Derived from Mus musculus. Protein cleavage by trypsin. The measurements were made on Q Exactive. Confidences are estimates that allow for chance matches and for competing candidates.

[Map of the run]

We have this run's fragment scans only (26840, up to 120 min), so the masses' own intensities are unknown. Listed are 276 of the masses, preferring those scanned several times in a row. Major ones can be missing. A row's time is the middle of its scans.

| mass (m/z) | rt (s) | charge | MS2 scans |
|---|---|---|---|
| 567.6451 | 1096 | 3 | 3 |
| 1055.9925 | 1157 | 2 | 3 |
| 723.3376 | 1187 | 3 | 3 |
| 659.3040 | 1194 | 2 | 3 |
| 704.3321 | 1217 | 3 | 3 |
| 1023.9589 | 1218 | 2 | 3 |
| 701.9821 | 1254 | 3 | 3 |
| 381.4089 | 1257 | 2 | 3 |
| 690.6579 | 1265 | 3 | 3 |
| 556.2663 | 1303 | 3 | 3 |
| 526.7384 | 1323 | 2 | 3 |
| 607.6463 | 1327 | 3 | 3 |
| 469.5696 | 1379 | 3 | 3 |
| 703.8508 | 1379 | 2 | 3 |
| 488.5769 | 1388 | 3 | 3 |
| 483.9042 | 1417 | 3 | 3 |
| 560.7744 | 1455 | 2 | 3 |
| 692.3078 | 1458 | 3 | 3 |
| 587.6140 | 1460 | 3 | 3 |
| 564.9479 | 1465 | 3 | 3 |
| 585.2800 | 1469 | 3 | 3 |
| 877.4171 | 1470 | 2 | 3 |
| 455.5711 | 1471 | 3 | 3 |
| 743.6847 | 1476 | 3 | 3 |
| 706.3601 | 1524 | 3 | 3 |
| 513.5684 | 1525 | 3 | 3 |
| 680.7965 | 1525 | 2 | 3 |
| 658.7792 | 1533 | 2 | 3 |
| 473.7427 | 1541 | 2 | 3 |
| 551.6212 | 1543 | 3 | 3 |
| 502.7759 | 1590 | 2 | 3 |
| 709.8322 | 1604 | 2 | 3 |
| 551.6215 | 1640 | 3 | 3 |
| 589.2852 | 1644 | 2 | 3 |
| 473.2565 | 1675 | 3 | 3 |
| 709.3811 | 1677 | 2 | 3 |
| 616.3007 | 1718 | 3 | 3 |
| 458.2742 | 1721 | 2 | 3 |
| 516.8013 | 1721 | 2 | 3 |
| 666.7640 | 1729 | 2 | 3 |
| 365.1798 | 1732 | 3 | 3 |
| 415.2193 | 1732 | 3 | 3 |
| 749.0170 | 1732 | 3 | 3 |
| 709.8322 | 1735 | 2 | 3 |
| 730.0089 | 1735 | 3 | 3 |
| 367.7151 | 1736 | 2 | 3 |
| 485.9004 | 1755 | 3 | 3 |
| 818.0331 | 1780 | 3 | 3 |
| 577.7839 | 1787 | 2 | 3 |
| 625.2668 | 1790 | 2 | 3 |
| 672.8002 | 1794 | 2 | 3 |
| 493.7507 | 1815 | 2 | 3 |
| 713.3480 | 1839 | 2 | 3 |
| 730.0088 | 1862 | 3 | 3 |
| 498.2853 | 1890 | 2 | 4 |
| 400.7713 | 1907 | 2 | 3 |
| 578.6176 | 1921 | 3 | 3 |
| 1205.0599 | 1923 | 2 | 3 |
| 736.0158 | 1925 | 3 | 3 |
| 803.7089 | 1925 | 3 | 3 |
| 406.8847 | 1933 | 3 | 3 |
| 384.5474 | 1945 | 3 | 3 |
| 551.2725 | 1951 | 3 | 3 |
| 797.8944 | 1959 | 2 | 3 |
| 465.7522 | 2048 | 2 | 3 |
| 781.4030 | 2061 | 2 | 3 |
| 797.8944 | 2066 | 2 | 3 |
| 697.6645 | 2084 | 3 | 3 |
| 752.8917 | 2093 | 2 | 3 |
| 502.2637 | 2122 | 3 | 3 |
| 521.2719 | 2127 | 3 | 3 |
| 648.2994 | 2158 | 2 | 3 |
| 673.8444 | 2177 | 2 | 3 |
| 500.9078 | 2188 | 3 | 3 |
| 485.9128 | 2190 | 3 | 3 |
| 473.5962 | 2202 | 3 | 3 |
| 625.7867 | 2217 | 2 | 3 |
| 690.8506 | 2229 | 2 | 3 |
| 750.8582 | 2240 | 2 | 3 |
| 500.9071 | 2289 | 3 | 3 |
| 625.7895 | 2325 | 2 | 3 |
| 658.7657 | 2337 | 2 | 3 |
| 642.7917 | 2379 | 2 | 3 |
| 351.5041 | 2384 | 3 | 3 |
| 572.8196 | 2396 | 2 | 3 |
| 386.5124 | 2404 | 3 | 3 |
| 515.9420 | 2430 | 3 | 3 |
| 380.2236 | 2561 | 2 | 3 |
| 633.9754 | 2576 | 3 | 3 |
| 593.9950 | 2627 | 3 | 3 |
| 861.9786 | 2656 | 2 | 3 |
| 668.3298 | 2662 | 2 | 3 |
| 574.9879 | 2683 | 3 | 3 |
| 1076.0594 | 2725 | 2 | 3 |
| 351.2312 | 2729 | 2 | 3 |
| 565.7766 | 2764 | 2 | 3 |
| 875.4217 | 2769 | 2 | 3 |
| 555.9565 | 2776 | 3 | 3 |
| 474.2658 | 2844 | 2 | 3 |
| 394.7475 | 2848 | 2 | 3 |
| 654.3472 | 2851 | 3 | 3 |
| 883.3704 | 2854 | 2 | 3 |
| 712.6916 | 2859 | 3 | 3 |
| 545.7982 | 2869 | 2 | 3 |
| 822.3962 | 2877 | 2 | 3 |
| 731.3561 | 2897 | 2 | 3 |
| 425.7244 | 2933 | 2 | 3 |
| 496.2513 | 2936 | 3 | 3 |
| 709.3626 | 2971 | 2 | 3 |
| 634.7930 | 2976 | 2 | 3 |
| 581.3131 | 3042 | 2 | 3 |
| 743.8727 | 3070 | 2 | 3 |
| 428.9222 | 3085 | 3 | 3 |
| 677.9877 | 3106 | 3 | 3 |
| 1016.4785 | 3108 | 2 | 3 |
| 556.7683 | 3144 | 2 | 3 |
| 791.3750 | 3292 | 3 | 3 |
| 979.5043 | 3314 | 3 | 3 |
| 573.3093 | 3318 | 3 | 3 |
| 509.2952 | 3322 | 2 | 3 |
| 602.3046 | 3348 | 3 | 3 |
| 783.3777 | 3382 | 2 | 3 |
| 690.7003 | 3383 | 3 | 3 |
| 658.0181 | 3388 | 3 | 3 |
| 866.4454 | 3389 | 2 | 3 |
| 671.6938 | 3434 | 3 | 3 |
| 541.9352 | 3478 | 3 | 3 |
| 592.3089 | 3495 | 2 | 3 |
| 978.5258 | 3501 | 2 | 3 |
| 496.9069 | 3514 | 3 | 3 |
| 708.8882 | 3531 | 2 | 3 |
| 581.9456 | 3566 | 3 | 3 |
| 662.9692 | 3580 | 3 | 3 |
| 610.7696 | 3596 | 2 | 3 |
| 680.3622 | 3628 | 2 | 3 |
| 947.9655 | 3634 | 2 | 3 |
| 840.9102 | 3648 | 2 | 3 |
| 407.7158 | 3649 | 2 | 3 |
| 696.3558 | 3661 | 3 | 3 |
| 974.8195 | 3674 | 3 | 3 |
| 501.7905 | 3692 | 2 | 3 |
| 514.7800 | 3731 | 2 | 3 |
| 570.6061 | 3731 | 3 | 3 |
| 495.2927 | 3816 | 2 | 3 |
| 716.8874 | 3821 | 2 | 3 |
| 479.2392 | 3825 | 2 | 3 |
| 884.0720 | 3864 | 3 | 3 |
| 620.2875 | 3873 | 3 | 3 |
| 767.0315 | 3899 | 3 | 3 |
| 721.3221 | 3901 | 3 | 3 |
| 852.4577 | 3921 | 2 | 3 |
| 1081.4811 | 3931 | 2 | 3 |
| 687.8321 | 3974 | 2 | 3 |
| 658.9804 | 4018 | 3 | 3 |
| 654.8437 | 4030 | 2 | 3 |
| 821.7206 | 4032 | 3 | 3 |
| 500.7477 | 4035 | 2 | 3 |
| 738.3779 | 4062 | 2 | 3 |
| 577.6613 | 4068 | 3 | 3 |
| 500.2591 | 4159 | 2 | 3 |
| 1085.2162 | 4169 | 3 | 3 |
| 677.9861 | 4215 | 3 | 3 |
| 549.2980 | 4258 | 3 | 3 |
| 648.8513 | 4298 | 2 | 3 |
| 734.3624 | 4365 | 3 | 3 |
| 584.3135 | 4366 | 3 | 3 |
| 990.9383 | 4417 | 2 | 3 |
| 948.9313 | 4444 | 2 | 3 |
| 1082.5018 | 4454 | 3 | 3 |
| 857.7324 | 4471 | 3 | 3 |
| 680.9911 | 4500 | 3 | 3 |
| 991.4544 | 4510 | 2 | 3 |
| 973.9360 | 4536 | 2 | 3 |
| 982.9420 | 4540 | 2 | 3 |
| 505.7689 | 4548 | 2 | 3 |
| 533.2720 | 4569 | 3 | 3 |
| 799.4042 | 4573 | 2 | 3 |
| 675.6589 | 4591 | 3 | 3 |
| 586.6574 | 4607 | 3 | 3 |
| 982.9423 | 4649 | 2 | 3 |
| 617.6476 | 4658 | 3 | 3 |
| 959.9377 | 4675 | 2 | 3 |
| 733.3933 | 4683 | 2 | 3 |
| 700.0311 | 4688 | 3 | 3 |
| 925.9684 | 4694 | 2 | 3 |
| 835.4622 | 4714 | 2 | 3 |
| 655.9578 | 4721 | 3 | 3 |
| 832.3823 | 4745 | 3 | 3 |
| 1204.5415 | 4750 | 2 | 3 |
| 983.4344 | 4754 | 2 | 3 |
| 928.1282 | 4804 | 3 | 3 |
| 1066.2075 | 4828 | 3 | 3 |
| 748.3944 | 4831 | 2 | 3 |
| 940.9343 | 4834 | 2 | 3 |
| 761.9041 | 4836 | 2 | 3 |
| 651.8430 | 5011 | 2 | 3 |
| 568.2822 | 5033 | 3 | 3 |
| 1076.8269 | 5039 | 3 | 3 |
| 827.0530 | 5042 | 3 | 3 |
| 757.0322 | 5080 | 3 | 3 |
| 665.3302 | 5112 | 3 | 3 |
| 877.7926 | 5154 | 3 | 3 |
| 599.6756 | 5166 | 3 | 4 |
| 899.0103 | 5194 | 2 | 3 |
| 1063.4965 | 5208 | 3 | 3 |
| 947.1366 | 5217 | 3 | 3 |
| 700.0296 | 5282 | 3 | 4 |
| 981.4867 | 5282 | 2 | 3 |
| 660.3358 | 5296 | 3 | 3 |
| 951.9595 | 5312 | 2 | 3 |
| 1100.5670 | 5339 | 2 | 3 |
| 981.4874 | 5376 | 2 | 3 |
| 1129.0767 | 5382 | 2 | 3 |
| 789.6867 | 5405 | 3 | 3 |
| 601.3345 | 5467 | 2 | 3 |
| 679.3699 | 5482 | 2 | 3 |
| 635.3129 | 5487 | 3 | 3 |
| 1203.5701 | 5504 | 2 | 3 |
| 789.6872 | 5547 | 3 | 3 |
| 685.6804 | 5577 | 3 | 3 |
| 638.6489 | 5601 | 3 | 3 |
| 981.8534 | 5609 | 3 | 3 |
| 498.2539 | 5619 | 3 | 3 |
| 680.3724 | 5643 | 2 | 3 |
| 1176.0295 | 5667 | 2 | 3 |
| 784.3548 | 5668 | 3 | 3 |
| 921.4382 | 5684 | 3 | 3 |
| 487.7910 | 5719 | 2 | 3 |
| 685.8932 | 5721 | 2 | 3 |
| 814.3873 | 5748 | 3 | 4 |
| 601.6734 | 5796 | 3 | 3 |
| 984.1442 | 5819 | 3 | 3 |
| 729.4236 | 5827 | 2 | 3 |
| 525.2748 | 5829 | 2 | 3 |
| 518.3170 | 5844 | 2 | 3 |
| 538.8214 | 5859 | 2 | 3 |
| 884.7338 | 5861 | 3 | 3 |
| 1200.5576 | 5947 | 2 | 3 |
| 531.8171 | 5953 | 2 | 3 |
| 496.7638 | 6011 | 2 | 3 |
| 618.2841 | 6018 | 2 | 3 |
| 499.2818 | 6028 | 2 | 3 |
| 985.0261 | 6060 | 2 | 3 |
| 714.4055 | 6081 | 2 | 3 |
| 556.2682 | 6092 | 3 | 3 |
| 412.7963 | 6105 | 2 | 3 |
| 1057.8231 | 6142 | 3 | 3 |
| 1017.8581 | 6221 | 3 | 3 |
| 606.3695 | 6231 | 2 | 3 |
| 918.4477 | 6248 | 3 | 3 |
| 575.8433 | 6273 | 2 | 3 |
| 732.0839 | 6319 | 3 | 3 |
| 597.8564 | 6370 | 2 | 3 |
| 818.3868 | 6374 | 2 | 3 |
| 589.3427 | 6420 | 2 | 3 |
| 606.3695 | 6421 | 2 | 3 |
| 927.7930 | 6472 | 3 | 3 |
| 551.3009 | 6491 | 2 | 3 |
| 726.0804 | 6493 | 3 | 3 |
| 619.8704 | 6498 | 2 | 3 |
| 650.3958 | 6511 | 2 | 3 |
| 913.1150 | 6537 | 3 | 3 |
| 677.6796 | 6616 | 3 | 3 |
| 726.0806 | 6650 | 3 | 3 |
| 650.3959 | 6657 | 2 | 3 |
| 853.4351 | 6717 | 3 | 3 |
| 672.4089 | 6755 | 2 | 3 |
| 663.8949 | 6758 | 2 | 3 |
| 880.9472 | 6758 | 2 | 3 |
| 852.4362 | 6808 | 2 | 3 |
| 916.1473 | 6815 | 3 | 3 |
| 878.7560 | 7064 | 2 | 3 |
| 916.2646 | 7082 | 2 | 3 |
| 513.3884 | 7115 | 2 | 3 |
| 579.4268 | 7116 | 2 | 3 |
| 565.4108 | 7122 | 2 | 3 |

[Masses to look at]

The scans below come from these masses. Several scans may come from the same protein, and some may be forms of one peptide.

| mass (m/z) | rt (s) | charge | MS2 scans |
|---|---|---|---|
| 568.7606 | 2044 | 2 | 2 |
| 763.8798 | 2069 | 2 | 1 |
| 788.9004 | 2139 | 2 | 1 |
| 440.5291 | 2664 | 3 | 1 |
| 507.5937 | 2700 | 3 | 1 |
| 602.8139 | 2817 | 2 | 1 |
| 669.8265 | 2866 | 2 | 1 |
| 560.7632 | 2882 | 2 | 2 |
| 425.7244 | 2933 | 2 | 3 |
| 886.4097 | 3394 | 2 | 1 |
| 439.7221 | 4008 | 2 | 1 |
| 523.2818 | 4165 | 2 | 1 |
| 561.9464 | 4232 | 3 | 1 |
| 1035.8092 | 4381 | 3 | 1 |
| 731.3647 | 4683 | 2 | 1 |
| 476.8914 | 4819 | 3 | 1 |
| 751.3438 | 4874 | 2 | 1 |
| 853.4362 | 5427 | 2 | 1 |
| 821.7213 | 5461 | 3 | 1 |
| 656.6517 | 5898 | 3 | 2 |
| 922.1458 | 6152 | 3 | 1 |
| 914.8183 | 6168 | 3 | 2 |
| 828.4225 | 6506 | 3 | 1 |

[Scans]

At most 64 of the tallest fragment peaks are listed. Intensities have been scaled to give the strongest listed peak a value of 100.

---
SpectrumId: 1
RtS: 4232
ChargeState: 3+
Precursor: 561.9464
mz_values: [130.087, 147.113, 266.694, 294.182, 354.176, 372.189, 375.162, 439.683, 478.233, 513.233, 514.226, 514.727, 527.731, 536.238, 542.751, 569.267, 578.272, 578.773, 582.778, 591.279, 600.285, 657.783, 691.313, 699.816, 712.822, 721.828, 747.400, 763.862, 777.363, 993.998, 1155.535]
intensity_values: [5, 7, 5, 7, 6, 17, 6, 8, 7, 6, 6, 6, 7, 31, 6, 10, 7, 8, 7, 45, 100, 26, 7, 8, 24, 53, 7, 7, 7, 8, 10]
ID: LKGADPEETILNAFK, carrying a calcium ion in place of two protons (+37.947 Da) at an undetermined site
Confidence: weak, 40%
Source protein: Myosin regulatory light chain 2, ventricular/cardiac muscle isoform (Myl2, P51667), if the peptide is right
Matched peaks: 600.285 = y10^2; 721.828 = y13^2; 591.279 = y10-18^2; 712.822 = y13-18^2; 372.189 = int KGAD; 439.683 = b8^2; 147.113 = y1; 294.182 = y2; 777.363 = y14-17^2; 542.751 = y9-18^2; 375.162 = b7^2; 130.087 = y1-17

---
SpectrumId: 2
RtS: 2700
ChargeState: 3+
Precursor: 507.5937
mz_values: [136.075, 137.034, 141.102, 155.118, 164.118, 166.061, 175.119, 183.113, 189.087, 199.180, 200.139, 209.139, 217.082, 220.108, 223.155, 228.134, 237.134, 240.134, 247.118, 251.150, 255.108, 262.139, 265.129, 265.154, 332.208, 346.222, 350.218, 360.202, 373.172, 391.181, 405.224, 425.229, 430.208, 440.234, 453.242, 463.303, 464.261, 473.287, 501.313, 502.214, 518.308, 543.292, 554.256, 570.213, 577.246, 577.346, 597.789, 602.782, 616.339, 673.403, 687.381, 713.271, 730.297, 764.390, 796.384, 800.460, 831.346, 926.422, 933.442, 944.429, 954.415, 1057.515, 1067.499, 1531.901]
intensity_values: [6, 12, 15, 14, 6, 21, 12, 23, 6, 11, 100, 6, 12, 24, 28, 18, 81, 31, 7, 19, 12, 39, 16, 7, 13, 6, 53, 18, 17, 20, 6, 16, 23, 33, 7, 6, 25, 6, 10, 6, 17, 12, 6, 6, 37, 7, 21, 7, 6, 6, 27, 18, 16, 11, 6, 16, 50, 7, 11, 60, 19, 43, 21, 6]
ID: NLVHIITH(ox)GEEKD
Confidence: strong, 90%
Source protein: Myosin regulatory light chain 2, ventricular/cardiac muscle isoform (Myl2, P51667)
Matched peaks: 200.139 = a2; 944.429 = y8; 350.218 = int LVH; 831.346 = y7; 1057.515 = y9; 262.139 = y2; 577.246 = y5; 464.261 = b4; 597.789 = y10^2; 391.181 = y3; 713.271 = y6-17; 228.134 = b2; 373.172 = y3-18; 730.297 = y6; 926.422 = y8-18; 577.346 = b5; 463.303 = int LVHI; 673.403 = b6-17; 502.214 = y4-18

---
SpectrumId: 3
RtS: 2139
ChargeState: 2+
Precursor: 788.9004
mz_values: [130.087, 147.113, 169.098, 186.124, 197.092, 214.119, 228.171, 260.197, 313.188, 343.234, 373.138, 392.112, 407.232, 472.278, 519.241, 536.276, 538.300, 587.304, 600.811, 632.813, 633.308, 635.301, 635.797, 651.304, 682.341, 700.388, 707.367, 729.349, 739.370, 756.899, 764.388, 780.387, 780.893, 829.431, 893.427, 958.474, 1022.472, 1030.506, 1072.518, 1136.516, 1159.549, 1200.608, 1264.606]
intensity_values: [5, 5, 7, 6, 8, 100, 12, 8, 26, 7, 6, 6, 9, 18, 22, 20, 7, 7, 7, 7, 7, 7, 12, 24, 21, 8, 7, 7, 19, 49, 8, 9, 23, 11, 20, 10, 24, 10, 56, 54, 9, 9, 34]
ID: VNVKNEEIDEM(ox)IK
Confidence: very strong, 99%
Source protein: Myosin regulatory light chain 2, ventricular/cardiac muscle isoform (Myl2, P51667)
Matched peaks: 214.119 = b2; 1072.518 = y9-64; 1136.516 = y9; 756.899 = precursor-64^2; 1264.606 = y10; 313.188 = b3; 651.304 = y5; 1022.472 = y8; 682.341 = y11^2; 536.276 = y4; 893.427 = y7; 739.370 = y12^2; 472.278 = y4-64; 228.171 = int VK; 829.431 = y7-64; 958.474 = y8-64; 780.387 = precursor-17^2; 1200.608 = y10-64; 407.232 = y3; 700.388 = y6-64; 260.197 = y2; 197.092 = b2-17; 764.388 = y6; 707.367 = y12-64^2; 587.304 = y5-64; 632.813 = y10^2; 343.234 = y3-64; 538.300 = b5-17; 600.811 = y10-64^2; 373.138 = int NEE; 392.112 = int DEM(ox); 186.124 = a2; 130.087 = y1-17; 147.113 = y1

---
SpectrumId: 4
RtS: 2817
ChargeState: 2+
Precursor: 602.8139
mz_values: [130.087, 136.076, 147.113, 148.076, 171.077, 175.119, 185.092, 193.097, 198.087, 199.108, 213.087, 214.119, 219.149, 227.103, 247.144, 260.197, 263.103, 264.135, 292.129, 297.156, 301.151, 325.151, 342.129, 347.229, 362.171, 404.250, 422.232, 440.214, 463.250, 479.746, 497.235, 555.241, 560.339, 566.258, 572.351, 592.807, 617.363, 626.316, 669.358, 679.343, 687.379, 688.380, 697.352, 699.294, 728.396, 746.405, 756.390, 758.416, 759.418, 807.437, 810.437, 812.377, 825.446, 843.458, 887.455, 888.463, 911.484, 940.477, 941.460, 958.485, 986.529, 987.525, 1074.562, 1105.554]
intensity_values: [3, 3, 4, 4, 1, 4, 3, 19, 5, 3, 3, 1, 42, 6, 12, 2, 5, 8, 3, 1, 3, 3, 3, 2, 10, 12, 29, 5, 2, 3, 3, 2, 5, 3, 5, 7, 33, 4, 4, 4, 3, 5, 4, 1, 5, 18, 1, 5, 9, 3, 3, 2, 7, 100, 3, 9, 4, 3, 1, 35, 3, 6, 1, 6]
ID: VFDPEGK(fo)GSLK
Confidence: strong, 90%
Source protein: Myosin regulatory light chain 2, ventricular/cardiac muscle isoform (Myl2, P51667)
Matched peaks: 843.458 = y8; 219.149 = a2; 958.485 = y9; 617.363 = y6; 422.232 = y8^2; 746.405 = y7; 404.250 = y4; 247.144 = b2; 362.171 = b3; 825.446 = y8-18; 1105.554 = y10; 227.103 = int PE; 263.103 = int FD; 560.339 = y5; 440.214 = int PEGK(fo); 728.396 = y7-18; 147.113 = y1; 199.108 = int PE-28; 130.087 = y1-17; 301.151 = int K(fo)GS; 342.129 = int DPE; 213.087 = int DP; 940.477 = y9-18; 479.746 = y9^2; 185.092 = int DP-28; 497.235 = int PEGK(fo)G; 347.229 = y3; 260.197 = y2; 941.460 = y9-17; 214.119 = int GK(fo)

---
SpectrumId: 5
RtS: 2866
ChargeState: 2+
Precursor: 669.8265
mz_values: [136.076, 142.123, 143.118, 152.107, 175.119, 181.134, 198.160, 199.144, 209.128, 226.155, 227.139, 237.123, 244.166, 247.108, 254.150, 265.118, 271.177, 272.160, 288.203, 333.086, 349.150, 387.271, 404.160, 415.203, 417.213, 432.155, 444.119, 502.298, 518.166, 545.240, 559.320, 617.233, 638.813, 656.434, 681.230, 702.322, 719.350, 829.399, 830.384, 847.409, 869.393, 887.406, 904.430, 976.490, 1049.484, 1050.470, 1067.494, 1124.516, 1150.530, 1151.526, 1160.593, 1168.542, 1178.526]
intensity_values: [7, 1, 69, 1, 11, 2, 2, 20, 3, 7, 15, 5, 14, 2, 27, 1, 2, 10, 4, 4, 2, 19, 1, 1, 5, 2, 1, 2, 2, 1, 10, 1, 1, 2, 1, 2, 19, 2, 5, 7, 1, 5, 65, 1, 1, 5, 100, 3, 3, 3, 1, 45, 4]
ID: (cam)-ITYGQC(cam)GDVLR
Confidence: moderate, 80%
Source protein: Myosin light chain 3 (Myl3, P09542) (or a close relative), if the peptide is right
Matched peaks: 1067.494 = y9; 143.118 = a1; 904.430 = y8; 1168.542 = y10; 254.150 = b2-18; 719.350 = y6; 387.271 = y3; 244.166 = a2; 175.119 = y1; 559.320 = y5; 272.160 = b2; 847.409 = y7; 136.076 = Y immonium; 237.123 = int TY-28; 830.384 = y7-17; 417.213 = b3-18; 887.406 = y8-17; 1050.470 = y9-17; 288.203 = y2; 333.086 = int C(cam)GD; 1151.526 = y10-18+i; 1150.530 = y10-18; 349.150 = int YGQ; 271.177 = y2-17; 502.298 = y4; 247.108 = int TY-18; 702.322 = y6-17; 829.399 = y7-18; 432.155 = int C(cam)GDV; 265.118 = int TY; 415.203 = y7-18^2; 1049.484 = y9-18

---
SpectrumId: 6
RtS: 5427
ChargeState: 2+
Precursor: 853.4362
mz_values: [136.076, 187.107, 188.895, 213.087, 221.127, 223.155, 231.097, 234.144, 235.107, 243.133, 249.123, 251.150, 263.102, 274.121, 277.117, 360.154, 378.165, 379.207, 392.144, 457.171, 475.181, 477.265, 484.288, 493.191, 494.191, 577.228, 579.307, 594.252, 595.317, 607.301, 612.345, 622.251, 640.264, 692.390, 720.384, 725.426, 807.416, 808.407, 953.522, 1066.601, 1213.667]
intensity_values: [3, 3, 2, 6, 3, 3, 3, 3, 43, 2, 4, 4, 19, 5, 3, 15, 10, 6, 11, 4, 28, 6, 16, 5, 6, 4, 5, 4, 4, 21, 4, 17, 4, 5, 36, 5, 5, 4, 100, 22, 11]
ID: DFETFLPMLQHISK
Confidence: very strong, 99%
Source protein: Myosin light chain 3 (Myl3, P09542)
Matched peaks: 953.522 = y8; 235.107 = a2; 720.384 = int PMLQHI; 475.181 = b4-18; 1066.601 = y9; 607.301 = int PMLQH; 263.102 = b2; 622.251 = b5-18; 484.288 = y4; 360.154 = int FET-18; 392.144 = b3; 1213.667 = y10; 378.165 = int FET; 213.087 = int ET-18; 379.207 = int LQH; 477.265 = y8^2; 493.191 = b4; 725.426 = y6; 612.345 = y5; 595.317 = y5-17; 249.123 = int TF; 251.150 = int HI; 640.264 = b5; 277.117 = int FE; 223.155 = int HI-28; 234.144 = y2; 221.127 = int TF-28; 231.097 = int ET

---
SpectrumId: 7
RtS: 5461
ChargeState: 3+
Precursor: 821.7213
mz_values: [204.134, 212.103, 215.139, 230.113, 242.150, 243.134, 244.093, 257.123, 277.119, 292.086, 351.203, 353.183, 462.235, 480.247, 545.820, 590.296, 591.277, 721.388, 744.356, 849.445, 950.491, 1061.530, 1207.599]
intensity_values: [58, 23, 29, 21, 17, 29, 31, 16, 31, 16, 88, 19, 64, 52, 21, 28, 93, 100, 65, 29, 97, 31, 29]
ID: unassigned

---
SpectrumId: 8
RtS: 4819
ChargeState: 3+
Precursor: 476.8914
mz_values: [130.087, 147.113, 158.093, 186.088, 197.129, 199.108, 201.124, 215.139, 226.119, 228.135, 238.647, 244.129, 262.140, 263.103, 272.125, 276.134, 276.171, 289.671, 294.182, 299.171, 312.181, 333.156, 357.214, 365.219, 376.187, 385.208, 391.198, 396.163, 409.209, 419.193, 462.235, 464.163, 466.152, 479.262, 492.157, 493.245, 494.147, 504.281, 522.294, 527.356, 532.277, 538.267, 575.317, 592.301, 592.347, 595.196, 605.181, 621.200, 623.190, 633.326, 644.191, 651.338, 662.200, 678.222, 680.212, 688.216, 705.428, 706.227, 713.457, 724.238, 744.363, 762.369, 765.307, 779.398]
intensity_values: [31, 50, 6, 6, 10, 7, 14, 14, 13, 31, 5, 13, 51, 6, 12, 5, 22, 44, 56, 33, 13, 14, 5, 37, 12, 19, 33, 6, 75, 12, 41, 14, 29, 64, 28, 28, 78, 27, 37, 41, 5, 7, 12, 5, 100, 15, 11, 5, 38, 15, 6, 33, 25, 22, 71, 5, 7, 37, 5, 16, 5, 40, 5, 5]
ID: GADPEETILNAFK, carrying an aluminium ion in place of three protons (+23.958 Da) at an undetermined site
Confidence: strong, 90%
Source protein: Myosin regulatory light chain 2, ventricular/cardiac muscle isoform (Myl2, P51667)
Matched peaks: 592.347 = y5; 494.147 = b5; 479.262 = y4; 294.182 = y2; 147.113 = y1; 462.235 = y4-17; 623.190 = b6; 706.227 = b7-18; 365.219 = y3; 299.171 = int LNA; 130.087 = y1-17; 466.152 = a5; 276.171 = y2-18; 724.238 = b7; 595.196 = a6; 333.156 = int NAF; 575.317 = y5-17; 605.181 = b6-18; 705.428 = y6

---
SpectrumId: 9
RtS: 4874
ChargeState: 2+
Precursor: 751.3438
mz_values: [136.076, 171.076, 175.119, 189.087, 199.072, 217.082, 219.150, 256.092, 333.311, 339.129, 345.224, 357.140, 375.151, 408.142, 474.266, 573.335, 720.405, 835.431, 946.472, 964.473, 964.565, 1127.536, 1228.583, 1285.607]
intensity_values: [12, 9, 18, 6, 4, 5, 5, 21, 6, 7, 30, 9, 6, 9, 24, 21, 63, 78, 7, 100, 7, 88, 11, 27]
ID: DTGTYEDFVEGLR
Confidence: very strong, 99%
Source protein: Myosin light chain 3 (Myl3, P09542)
Matched peaks: 964.473 = y8; 1127.536 = y9; 835.431 = y7; 720.405 = y6; 345.224 = y3; 1285.607 = y11; 474.266 = y4; 573.335 = y5; 256.092 = b3-18; 175.119 = y1; 136.076 = Y immonium; 1228.583 = y10; 357.140 = b4-18; 408.142 = int YED; 375.151 = b4; 189.087 = a2; 217.082 = b2; 199.072 = b2-18

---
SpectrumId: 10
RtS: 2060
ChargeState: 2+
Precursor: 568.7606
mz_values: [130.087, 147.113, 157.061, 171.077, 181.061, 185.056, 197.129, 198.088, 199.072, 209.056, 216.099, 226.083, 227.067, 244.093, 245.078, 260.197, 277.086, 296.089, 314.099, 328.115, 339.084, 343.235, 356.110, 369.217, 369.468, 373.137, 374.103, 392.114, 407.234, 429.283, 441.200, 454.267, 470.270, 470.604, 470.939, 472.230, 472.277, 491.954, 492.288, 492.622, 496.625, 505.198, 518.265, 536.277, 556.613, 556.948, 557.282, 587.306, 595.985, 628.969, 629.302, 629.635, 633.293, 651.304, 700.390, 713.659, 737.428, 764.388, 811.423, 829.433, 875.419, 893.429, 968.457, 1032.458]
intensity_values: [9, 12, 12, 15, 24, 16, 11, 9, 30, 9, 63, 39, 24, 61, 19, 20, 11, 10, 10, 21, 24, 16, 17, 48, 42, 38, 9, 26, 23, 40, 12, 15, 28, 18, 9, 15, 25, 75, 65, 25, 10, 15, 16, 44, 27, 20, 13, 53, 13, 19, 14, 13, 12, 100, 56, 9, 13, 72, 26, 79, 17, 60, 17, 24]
Relative to scan 3, this peptide measures about 440.28 Da lighter. The peaks in common include that scan's y1, y2, y3, y4, y5, y6 and y7.
ID: NEEIDEM(ox)IK
Confidence: very strong, 99%
Source protein: Myosin regulatory light chain 2, ventricular/cardiac muscle isoform (Myl2, P51667)
Matched peaks: 651.304 = y5; 829.433 = y7-64; 764.388 = y6; 216.099 = a2; 244.093 = b2; 893.429 = y7; 700.390 = y6-64; 587.306 = y5-64; 536.277 = y4; 226.083 = b2-18; 373.137 = b3; 392.114 = int DEM(ox); 472.277 = y4-64; 227.067 = b2-17; 407.234 = y3; 260.197 = y2; 356.110 = b3-17; 875.419 = y7-18; 518.265 = y4-18; 343.235 = y3-64; 505.198 = int IDEM(ox); 633.293 = y5-18; 147.113 = y1; 130.087 = y1-17; 374.103 = int DEM(ox)-18

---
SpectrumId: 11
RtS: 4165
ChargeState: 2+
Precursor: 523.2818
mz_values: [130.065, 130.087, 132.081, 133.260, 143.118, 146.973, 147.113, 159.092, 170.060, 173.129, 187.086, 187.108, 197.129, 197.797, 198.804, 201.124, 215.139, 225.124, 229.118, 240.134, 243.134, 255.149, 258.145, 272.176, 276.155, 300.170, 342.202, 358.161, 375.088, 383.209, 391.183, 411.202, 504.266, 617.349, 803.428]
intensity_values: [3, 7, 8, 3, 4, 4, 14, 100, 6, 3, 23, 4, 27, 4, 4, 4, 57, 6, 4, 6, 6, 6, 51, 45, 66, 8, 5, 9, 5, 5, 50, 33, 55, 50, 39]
ID: ELWIIDEK
Confidence: very strong, 99%
Source protein: Electron transfer flavoprotein-ubiquinone oxidoreductase, mitochondrial (Etfdh, Q921G7)
Matched peaks: 159.092 = W immonium; 276.155 = y2; 215.139 = a2; 504.266 = y4; 258.145 = y2-18; 617.349 = y5; 391.183 = y3; 803.428 = y6; 411.202 = b3-18; 147.113 = y1; 358.161 = int IDE; 300.170 = y5-18^2; 130.087 = y1-17; 225.124 = b2-18; 243.134 = b2; 342.202 = int IID; 229.118 = int ID; 201.124 = int ID-28

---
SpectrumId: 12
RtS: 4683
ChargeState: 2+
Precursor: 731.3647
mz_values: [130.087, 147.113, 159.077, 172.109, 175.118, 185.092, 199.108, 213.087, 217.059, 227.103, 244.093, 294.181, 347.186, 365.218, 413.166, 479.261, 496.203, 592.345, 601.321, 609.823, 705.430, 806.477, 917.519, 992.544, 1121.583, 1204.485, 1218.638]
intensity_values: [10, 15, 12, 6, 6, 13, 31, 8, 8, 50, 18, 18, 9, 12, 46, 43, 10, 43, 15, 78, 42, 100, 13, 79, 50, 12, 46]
Compared with scan 8, this peptide measures about 33.06 Da heavier. Shared peaks include that scan's y1, y2, y3, y4, y5 and y6.
ID: GADPEE(cam)TILNAFK
Confidence: moderate, 70%
Alternative assignments: GADPE(cam)ETILNAFK (very weak, 5%)
Source protein: Myosin regulatory light chain 2, ventricular/cardiac muscle isoform (Myl2, P51667), if the peptide is right
Matched peaks under the best match: 806.477 = y7; 992.544 = y8; 609.823 = y10^2; 227.103 = int PE; 1121.583 = y9; 413.166 = int PEE(cam); 1218.638 = y10; 592.345 = y5; 479.261 = y4; 705.430 = y6; 199.108 = int PE-28; 244.093 = b3; 294.181 = y2; 147.113 = y1; 185.092 = int DP-28; 365.218 = y3; 130.087 = y1-17; 213.087 = int DP

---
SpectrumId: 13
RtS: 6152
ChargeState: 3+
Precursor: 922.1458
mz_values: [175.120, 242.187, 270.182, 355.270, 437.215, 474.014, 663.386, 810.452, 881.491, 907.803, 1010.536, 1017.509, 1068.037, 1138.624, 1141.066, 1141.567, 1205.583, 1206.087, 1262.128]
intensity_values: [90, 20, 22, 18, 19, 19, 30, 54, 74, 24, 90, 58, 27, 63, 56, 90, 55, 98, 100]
ID: IKIEFTPEQIEEFKEAFLLFDR and a sodium ion in place of a proton (+21.982 Da), position not fixed by the fragments
Confidence: weak, 40%
Source protein: Myosin light chain 3 (Myl3, P09542), if the peptide is right
Matched peaks: 1262.128 = y20^2; 1206.087 = y19^2+i; 1141.567 = y18^2+i; 175.120 = y1; 1010.536 = y8; 881.491 = y7; 1138.624 = y9; 1141.066 = y18^2; 1205.583 = y19^2; 810.452 = y6; 663.386 = y5; 242.187 = b2; 437.215 = y3; 355.270 = b3

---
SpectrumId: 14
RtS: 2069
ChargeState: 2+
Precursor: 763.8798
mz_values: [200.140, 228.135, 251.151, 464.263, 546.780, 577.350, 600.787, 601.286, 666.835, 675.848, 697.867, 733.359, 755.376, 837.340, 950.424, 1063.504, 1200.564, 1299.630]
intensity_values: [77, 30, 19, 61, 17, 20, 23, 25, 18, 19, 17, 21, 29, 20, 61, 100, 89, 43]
ID: NLVHIITHGEEKD, carrying a sodium ion in place of a proton (+21.982 Da) at an undetermined site
Confidence: weak, 40%
Source protein: Myosin regulatory light chain 2, ventricular/cardiac muscle isoform (Myl2, P51667), if the peptide is right
Matched peaks: 1063.504 = y9; 1200.564 = y10; 200.140 = a2; 950.424 = y8; 464.263 = b4; 1299.630 = y11; 228.135 = b2; 755.376 = precursor-17^2; 601.286 = y10^2+i; 600.787 = y10^2; 837.340 = y7; 577.350 = b5; 251.151 = int HI; 697.867 = y12-18^2

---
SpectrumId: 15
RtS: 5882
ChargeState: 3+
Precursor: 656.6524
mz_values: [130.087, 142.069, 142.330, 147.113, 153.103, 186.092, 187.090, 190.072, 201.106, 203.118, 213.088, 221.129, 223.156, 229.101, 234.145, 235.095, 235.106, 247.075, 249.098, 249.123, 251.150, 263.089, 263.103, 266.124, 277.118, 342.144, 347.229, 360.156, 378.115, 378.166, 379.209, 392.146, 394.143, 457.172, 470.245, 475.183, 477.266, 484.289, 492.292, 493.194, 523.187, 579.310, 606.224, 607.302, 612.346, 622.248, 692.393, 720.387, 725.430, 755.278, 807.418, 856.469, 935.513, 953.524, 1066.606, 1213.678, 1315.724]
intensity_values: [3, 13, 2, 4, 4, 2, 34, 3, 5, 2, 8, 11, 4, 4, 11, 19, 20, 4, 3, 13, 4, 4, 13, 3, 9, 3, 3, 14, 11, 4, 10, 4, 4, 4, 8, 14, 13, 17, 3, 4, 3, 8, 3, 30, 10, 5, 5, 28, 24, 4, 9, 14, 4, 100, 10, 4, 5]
Against scan 6, this peptide measures about 262.08 Da heavier. Shared peaks include that scan's y2, y4, y5, y6, y8, y8^2, y9 and y10. Moved by the same mass: that scan's b4 to 755.278 (b6 here).
ID: MMDFETFLPMLQHISK
Confidence: very strong, 99%
Source protein: Myosin light chain 3 (Myl3, P09542)
Matched peaks: 953.524 = y8; 607.302 = int PMLQH; 720.387 = int PMLQHI; 725.430 = y6; 235.106 = int DF-28; 235.095 = a2; 484.289 = y4; 360.156 = int FET-18; 856.469 = y7; 477.266 = y8^2; 249.123 = int TF; 263.103 = int DF; 378.115 = b3; 221.129 = int TF-28; 234.145 = y2; 379.209 = int LQH; 612.346 = y5; 1066.606 = y9; 277.118 = int FE; 470.245 = int PMLQ; 201.106 = int PM-28; 392.146 = int DFE; 251.150 = int HI; 755.278 = b6; 263.089 = b2; 493.194 = int DFET; 229.101 = int PM; 935.513 = y8-18; 1213.678 = y10; 247.075 = int MD; 378.166 = int FET; 147.113 = y1; 394.143 = int MDF; 223.156 = int HI-28; 492.292 = int LQHI; 347.229 = y3; 523.187 = int MDFE; 266.124 = int QH; 130.087 = y1-17

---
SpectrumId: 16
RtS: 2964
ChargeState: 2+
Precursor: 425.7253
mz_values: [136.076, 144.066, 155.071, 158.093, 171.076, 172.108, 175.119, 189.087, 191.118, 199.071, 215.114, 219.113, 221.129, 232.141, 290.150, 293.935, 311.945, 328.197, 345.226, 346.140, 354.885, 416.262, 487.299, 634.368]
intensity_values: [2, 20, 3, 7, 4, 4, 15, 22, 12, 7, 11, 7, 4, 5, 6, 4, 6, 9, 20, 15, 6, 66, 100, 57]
ID: DTFAALGR
Confidence: very strong, 99%
Source protein: Myosin regulatory light chain 2, ventricular/cardiac muscle isoform (Myl2, P51667) (or a close relative)
Matched peaks: 487.299 = y5; 416.262 = y4; 634.368 = y6; 189.087 = a2; 345.226 = y3; 346.140 = b3-18; 175.119 = y1; 191.118 = int FA-28; 215.114 = y2-17; 328.197 = y3-17; 219.113 = int FA; 199.071 = b2-18; 158.093 = y1-17; 290.150 = int FAA; 232.141 = y2

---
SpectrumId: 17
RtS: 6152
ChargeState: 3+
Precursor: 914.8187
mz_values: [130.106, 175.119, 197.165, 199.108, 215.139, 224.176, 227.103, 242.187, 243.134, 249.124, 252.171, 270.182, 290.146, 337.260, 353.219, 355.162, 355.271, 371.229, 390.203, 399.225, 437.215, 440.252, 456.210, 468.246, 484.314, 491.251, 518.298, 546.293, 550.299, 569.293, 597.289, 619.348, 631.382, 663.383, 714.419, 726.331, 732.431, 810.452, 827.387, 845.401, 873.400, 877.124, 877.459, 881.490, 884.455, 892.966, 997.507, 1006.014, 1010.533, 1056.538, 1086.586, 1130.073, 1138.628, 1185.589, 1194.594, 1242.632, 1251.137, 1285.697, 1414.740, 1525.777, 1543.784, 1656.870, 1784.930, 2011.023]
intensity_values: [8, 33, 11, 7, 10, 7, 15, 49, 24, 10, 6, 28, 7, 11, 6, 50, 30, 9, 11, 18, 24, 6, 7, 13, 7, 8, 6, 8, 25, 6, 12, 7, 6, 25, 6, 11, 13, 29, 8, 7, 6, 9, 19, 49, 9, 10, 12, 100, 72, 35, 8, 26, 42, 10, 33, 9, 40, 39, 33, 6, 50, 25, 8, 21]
ID: IKIEFTPEQIEEFKEAFLLFDR
Confidence: very strong, 99%
Source protein: Myosin light chain 3 (Myl3, P09542)
Matched peaks: 1006.014 = y16^2; 1010.533 = y8; 1543.784 = y12; 355.162 = int PEQ; 881.490 = y7; 242.187 = b2; 1138.628 = y9; 1251.137 = y20^2; 1285.697 = y10; 1056.538 = y17^2; 1414.740 = y11; 1194.594 = y19^2; 175.119 = y1; 355.271 = b3; 810.452 = y6; 1130.073 = y18^2; 1656.870 = y13; 663.383 = y5; 550.299 = y4; 243.134 = int IE; 437.215 = y3; 2011.023 = y16; 877.459 = y21^3+i; 227.103 = int PE; 732.431 = b6; 468.246 = int PEQI; 997.507 = y16-17^2; 597.289 = int PEQIE; 390.203 = int IEF; 337.260 = b3-18; 726.331 = int PEQIEE; 892.966 = y14^2; 215.139 = int IE-28; 1185.589 = y19-18^2; 249.124 = int FT; 884.455 = y14-17^2; 877.124 = y21^3; 1242.632 = y20-17^2; 371.229 = int KIE; 1086.586 = b9; 491.251 = int IEFT; 1784.930 = y14; 199.108 = int TP; 484.314 = b4; 456.210 = int TPEQ; 290.146 = y2; 224.176 = b2-18; 631.382 = b5; 1525.777 = y12-18; 714.419 = b6-18; 353.219 = int KIE-18; 518.298 = int KIEF

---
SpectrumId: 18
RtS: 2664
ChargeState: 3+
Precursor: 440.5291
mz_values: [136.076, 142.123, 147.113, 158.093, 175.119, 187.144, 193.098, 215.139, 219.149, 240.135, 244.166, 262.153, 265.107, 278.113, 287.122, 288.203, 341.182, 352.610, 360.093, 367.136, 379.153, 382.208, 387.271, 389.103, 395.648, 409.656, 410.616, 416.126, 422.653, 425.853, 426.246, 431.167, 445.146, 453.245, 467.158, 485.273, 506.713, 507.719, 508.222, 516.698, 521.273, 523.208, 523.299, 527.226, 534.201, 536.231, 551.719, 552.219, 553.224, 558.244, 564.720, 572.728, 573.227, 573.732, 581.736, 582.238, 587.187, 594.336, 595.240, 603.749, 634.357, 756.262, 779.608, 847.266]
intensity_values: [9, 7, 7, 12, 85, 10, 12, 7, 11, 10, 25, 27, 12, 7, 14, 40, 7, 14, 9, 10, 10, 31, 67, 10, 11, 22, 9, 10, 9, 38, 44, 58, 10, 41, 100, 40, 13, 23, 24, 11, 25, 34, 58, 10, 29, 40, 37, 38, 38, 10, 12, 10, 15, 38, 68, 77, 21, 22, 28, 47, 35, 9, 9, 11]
ID: ITYGQC(cam)GDVLR and a calcium ion in place of two protons (+37.947 Da), position not fixed by the fragments
Confidence: strong, 90%
Source protein: Myosin light chain 3 (Myl3, P09542) (or a close relative)
Matched peaks: 175.119 = y1; 387.271 = y3; 603.749 = y10^2; 288.203 = y2; 553.224 = y9^2; 595.240 = y10-17^2; 158.093 = y1-17; 379.153 = y6^2; 187.144 = a2; 136.076 = Y immonium; 215.139 = b2

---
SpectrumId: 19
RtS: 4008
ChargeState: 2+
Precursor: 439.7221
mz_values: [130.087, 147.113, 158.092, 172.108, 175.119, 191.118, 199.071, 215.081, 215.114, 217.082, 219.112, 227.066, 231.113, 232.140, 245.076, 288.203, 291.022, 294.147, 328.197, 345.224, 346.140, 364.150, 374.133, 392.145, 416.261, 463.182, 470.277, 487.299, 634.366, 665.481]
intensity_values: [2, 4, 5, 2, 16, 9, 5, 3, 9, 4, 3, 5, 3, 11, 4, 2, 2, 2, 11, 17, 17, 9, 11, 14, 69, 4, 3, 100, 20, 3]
Relative to scan 16, the neutral mass is about 27.99 Da heavier. Shared peaks include scan 16's y1, y2, y3, y4, y5 and y6.
ID: (fo)-DTFAALGR
Confidence: strong, 85%
Source protein: Myosin regulatory light chain 2, ventricular/cardiac muscle isoform (Myl2, P51667) (or a close relative)
Matched peaks: 487.299 = y5; 416.261 = y4; 634.366 = y6; 345.224 = y3; 175.119 = y1; 392.145 = b3; 374.133 = b3-18; 328.197 = y3-17; 232.140 = y2; 215.114 = y2-17; 191.118 = int FA-28; 364.150 = a3; 158.092 = y1-17; 227.066 = b2-18; 463.182 = b4; 245.076 = b2; 217.082 = a2; 219.112 = int FA; 470.277 = y5-17

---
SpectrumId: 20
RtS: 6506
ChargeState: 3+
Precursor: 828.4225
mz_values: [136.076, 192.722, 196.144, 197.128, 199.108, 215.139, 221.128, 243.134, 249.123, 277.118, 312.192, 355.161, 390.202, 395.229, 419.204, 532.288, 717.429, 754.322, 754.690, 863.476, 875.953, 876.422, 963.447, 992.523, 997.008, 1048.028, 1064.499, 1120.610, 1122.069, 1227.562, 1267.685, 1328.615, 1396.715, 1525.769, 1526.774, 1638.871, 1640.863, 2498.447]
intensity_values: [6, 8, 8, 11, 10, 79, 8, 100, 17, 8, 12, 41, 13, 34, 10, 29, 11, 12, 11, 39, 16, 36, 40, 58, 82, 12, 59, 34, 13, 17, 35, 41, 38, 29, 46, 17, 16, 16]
ID: IEFTPEQIEEFKEAFLLFD(-h2o)R
Confidence: strong, 85%
Source protein: Myosin light chain 3 (Myl3, P09542)
Matched peaks: 243.134 = b2; 997.008 = y16^2; 215.139 = a2; 992.523 = y8; 1526.774 = y12+i; 355.161 = int PEQ; 863.476 = y7; 1396.715 = y11; 1267.685 = y10; 1120.610 = y9; 532.288 = y4; 1525.769 = y12; 249.123 = int FT; 390.202 = b3; 419.204 = y3; 199.108 = int TP; 277.118 = int EF; 221.128 = int FT-28

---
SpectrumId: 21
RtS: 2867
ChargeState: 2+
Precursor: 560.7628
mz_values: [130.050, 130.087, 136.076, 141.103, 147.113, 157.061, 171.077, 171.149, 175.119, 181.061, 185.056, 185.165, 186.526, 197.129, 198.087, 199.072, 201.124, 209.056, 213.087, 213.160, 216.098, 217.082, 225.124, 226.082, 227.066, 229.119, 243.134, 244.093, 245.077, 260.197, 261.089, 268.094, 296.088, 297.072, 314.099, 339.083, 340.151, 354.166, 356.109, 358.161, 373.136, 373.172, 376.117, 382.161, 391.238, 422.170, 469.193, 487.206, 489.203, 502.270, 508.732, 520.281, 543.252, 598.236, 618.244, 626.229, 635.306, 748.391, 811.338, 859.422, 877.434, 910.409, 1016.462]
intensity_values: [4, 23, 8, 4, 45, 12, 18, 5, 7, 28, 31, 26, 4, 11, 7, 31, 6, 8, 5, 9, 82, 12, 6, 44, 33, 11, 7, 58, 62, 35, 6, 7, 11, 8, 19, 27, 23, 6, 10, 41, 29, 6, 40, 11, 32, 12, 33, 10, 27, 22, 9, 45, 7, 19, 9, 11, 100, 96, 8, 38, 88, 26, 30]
Relative to scan 10, this peptide measures about 16.00 Da lighter. The peaks in common include scan 10's b2, b3, y1 and y2. Moved by the same mass: scan 10's y3 to 391.238, y4 to 520.281, y5 to 635.306, y6 to 748.391, y7 to 877.434.
ID: NEEIDEMIK
Confidence: very strong, 99%
Source protein: Myosin regulatory light chain 2, ventricular/cardiac muscle isoform (Myl2, P51667)
Matched peaks: 635.306 = y5; 748.391 = y6; 877.434 = y7; 216.098 = a2; 245.077 = int DE; 244.093 = b2; 147.113 = y1; 520.281 = y4; 226.082 = b2-18; 358.161 = int EID; 376.117 = int DEM; 859.422 = y7-18; 260.197 = y2; 227.066 = b2-17; 469.193 = b4-17; 391.238 = y3; 373.136 = b3; 489.203 = int IDEM; 130.087 = y1-17; 340.151 = int EID-18; 502.270 = y4-18; 217.082 = int DE-28; 229.119 = int ID; 356.109 = b3-17; 487.206 = int EEID; 243.134 = int EI; 225.124 = int EI-18; 261.089 = int EM; 201.124 = int ID-28

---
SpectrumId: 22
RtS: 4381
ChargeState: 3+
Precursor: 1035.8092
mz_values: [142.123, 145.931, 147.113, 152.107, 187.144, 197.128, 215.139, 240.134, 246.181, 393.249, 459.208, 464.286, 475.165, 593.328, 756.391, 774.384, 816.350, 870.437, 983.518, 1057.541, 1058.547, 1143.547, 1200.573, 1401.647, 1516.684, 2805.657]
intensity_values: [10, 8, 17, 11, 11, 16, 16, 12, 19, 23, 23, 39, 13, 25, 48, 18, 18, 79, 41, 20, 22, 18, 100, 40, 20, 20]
ID: LTEDEVEKLM(ox)AGQEDSNGC(cam)INYEAFVK
Confidence: very strong, 99%
Source protein: Myosin light chain 3 (Myl3, P09542)
Matched peaks: 1200.573 = y10; 870.437 = y7; 756.391 = y6; 983.518 = y8; 1401.647 = y12; 464.286 = y4; 593.328 = y5; 459.208 = b4; 393.249 = y3; 1058.547 = b9+i; 1057.541 = b9; 1516.684 = y13; 246.181 = y2; 1143.547 = y9; 147.113 = y1; 215.139 = b2; 197.128 = y3^2; 475.165 = int TEDE; 187.144 = a2

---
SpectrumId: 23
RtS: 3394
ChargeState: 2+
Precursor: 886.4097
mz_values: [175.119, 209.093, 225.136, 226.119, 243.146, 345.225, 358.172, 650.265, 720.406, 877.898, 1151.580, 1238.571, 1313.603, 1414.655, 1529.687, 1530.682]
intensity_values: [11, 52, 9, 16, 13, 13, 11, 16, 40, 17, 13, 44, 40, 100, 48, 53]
ID: NKDTGT(fo)YEDFVEGLR
Confidence: very weak, 35%
Source protein: Myosin light chain 3 (Myl3, P09542), if the peptide is right
Matched peaks: 1414.655 = y12; 1530.682 = y13+i; 1529.687 = y13; 1238.571 = y10-18; 1313.603 = y11; 720.406 = y6; 877.898 = precursor-17^2; 226.119 = b2-17; 243.146 = b2; 345.225 = y3; 175.119 = y1; 358.172 = b3; 225.136 = b2-18

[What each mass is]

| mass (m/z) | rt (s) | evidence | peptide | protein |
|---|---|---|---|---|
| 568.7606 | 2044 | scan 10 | NEEIDEM(ox)IK | Myl2 |
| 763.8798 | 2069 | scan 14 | NLVHIITHGEEKD, carrying a sodium ion in place of a proton (+21.982 Da) at an undetermined site (only a guess) | Myl2, if the peptide is right |
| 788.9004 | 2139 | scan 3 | VNVKNEEIDEM(ox)IK | Myl2 |
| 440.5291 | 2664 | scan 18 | ITYGQC(cam)GDVLR with a calcium ion in place of two protons (+37.947 Da) (unlocalised) | Myl3 (or a close relative) |
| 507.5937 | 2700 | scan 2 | NLVHIITH(ox)GEEKD | Myl2 |
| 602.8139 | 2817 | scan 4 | VFDPEGK(fo)GSLK | Myl2 |
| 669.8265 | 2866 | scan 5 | (cam)-ITYGQC(cam)GDVLR (uncertain) | Myl3 (or a close relative), if the peptide is right |
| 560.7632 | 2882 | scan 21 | NEEIDEMIK | Myl2 |
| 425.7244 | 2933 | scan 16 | DTFAALGR | Myl2 (or a close relative) |
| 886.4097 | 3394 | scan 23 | NKDTGT(fo)YEDFVEGLR (only a guess) | Myl3, if the peptide is right |
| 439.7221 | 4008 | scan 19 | (fo)-DTFAALGR | Myl2 (or a close relative) |
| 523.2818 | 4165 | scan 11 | ELWIIDEK | Etfdh |
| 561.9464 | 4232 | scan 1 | LKGADPEETILNAFK plus a calcium ion in place of two protons (+37.947 Da), site not determined (only a guess) | Myl2, if the peptide is right |
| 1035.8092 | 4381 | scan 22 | LTEDEVEKLM(ox)AGQEDSNGC(cam)INYEAFVK | Myl3 |
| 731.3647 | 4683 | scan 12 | GADPEE(cam)TILNAFK (uncertain) | Myl2, if the peptide is right |
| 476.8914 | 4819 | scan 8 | GADPEETILNAFK with an aluminium ion in place of three protons (+23.958 Da); the site is not settled | Myl2 |
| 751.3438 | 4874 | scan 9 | DTGTYEDFVEGLR | Myl3 |
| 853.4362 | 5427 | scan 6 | DFETFLPMLQHISK | Myl3 |
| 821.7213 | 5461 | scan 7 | unknown | - |
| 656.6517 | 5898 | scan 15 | MMDFETFLPMLQHISK | Myl3 |
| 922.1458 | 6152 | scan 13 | IKIEFTPEQIEEFKEAFLLFDR with a sodium ion in place of a proton (+21.982 Da) (unlocalised) (only a guess) | Myl3, if the peptide is right |
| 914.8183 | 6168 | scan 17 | IKIEFTPEQIEEFKEAFLLFDR | Myl3 |
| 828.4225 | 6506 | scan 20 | IEFTPEQIEEFKEAFLLFD(-h2o)R | Myl3 |

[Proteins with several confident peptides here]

- Scans 2, 3, 4, 8, 10, 16, 19 and 21: 6 peptides of Myosin regulatory light chain 2, ventricular/cardiac muscle isoform (Myl2, P51667). These scans cover residues 51-71, 92-115 and 154-166 of its 166 residues. 1 of the peptides could also come from a close relative. Scans 1, 12 and 14 may belong here too.
- Scans 6, 9, 15, 17, 18, 20 and 22: 7 peptides of Myosin light chain 3 (Myl3, P09542). These scans cover residues 51-72, 80-90, 117-132, 135-147 and 173-199 of its 204 residues. 1 of the peptides could also come from a close relative. Scans 5, 13 and 23 may belong here too.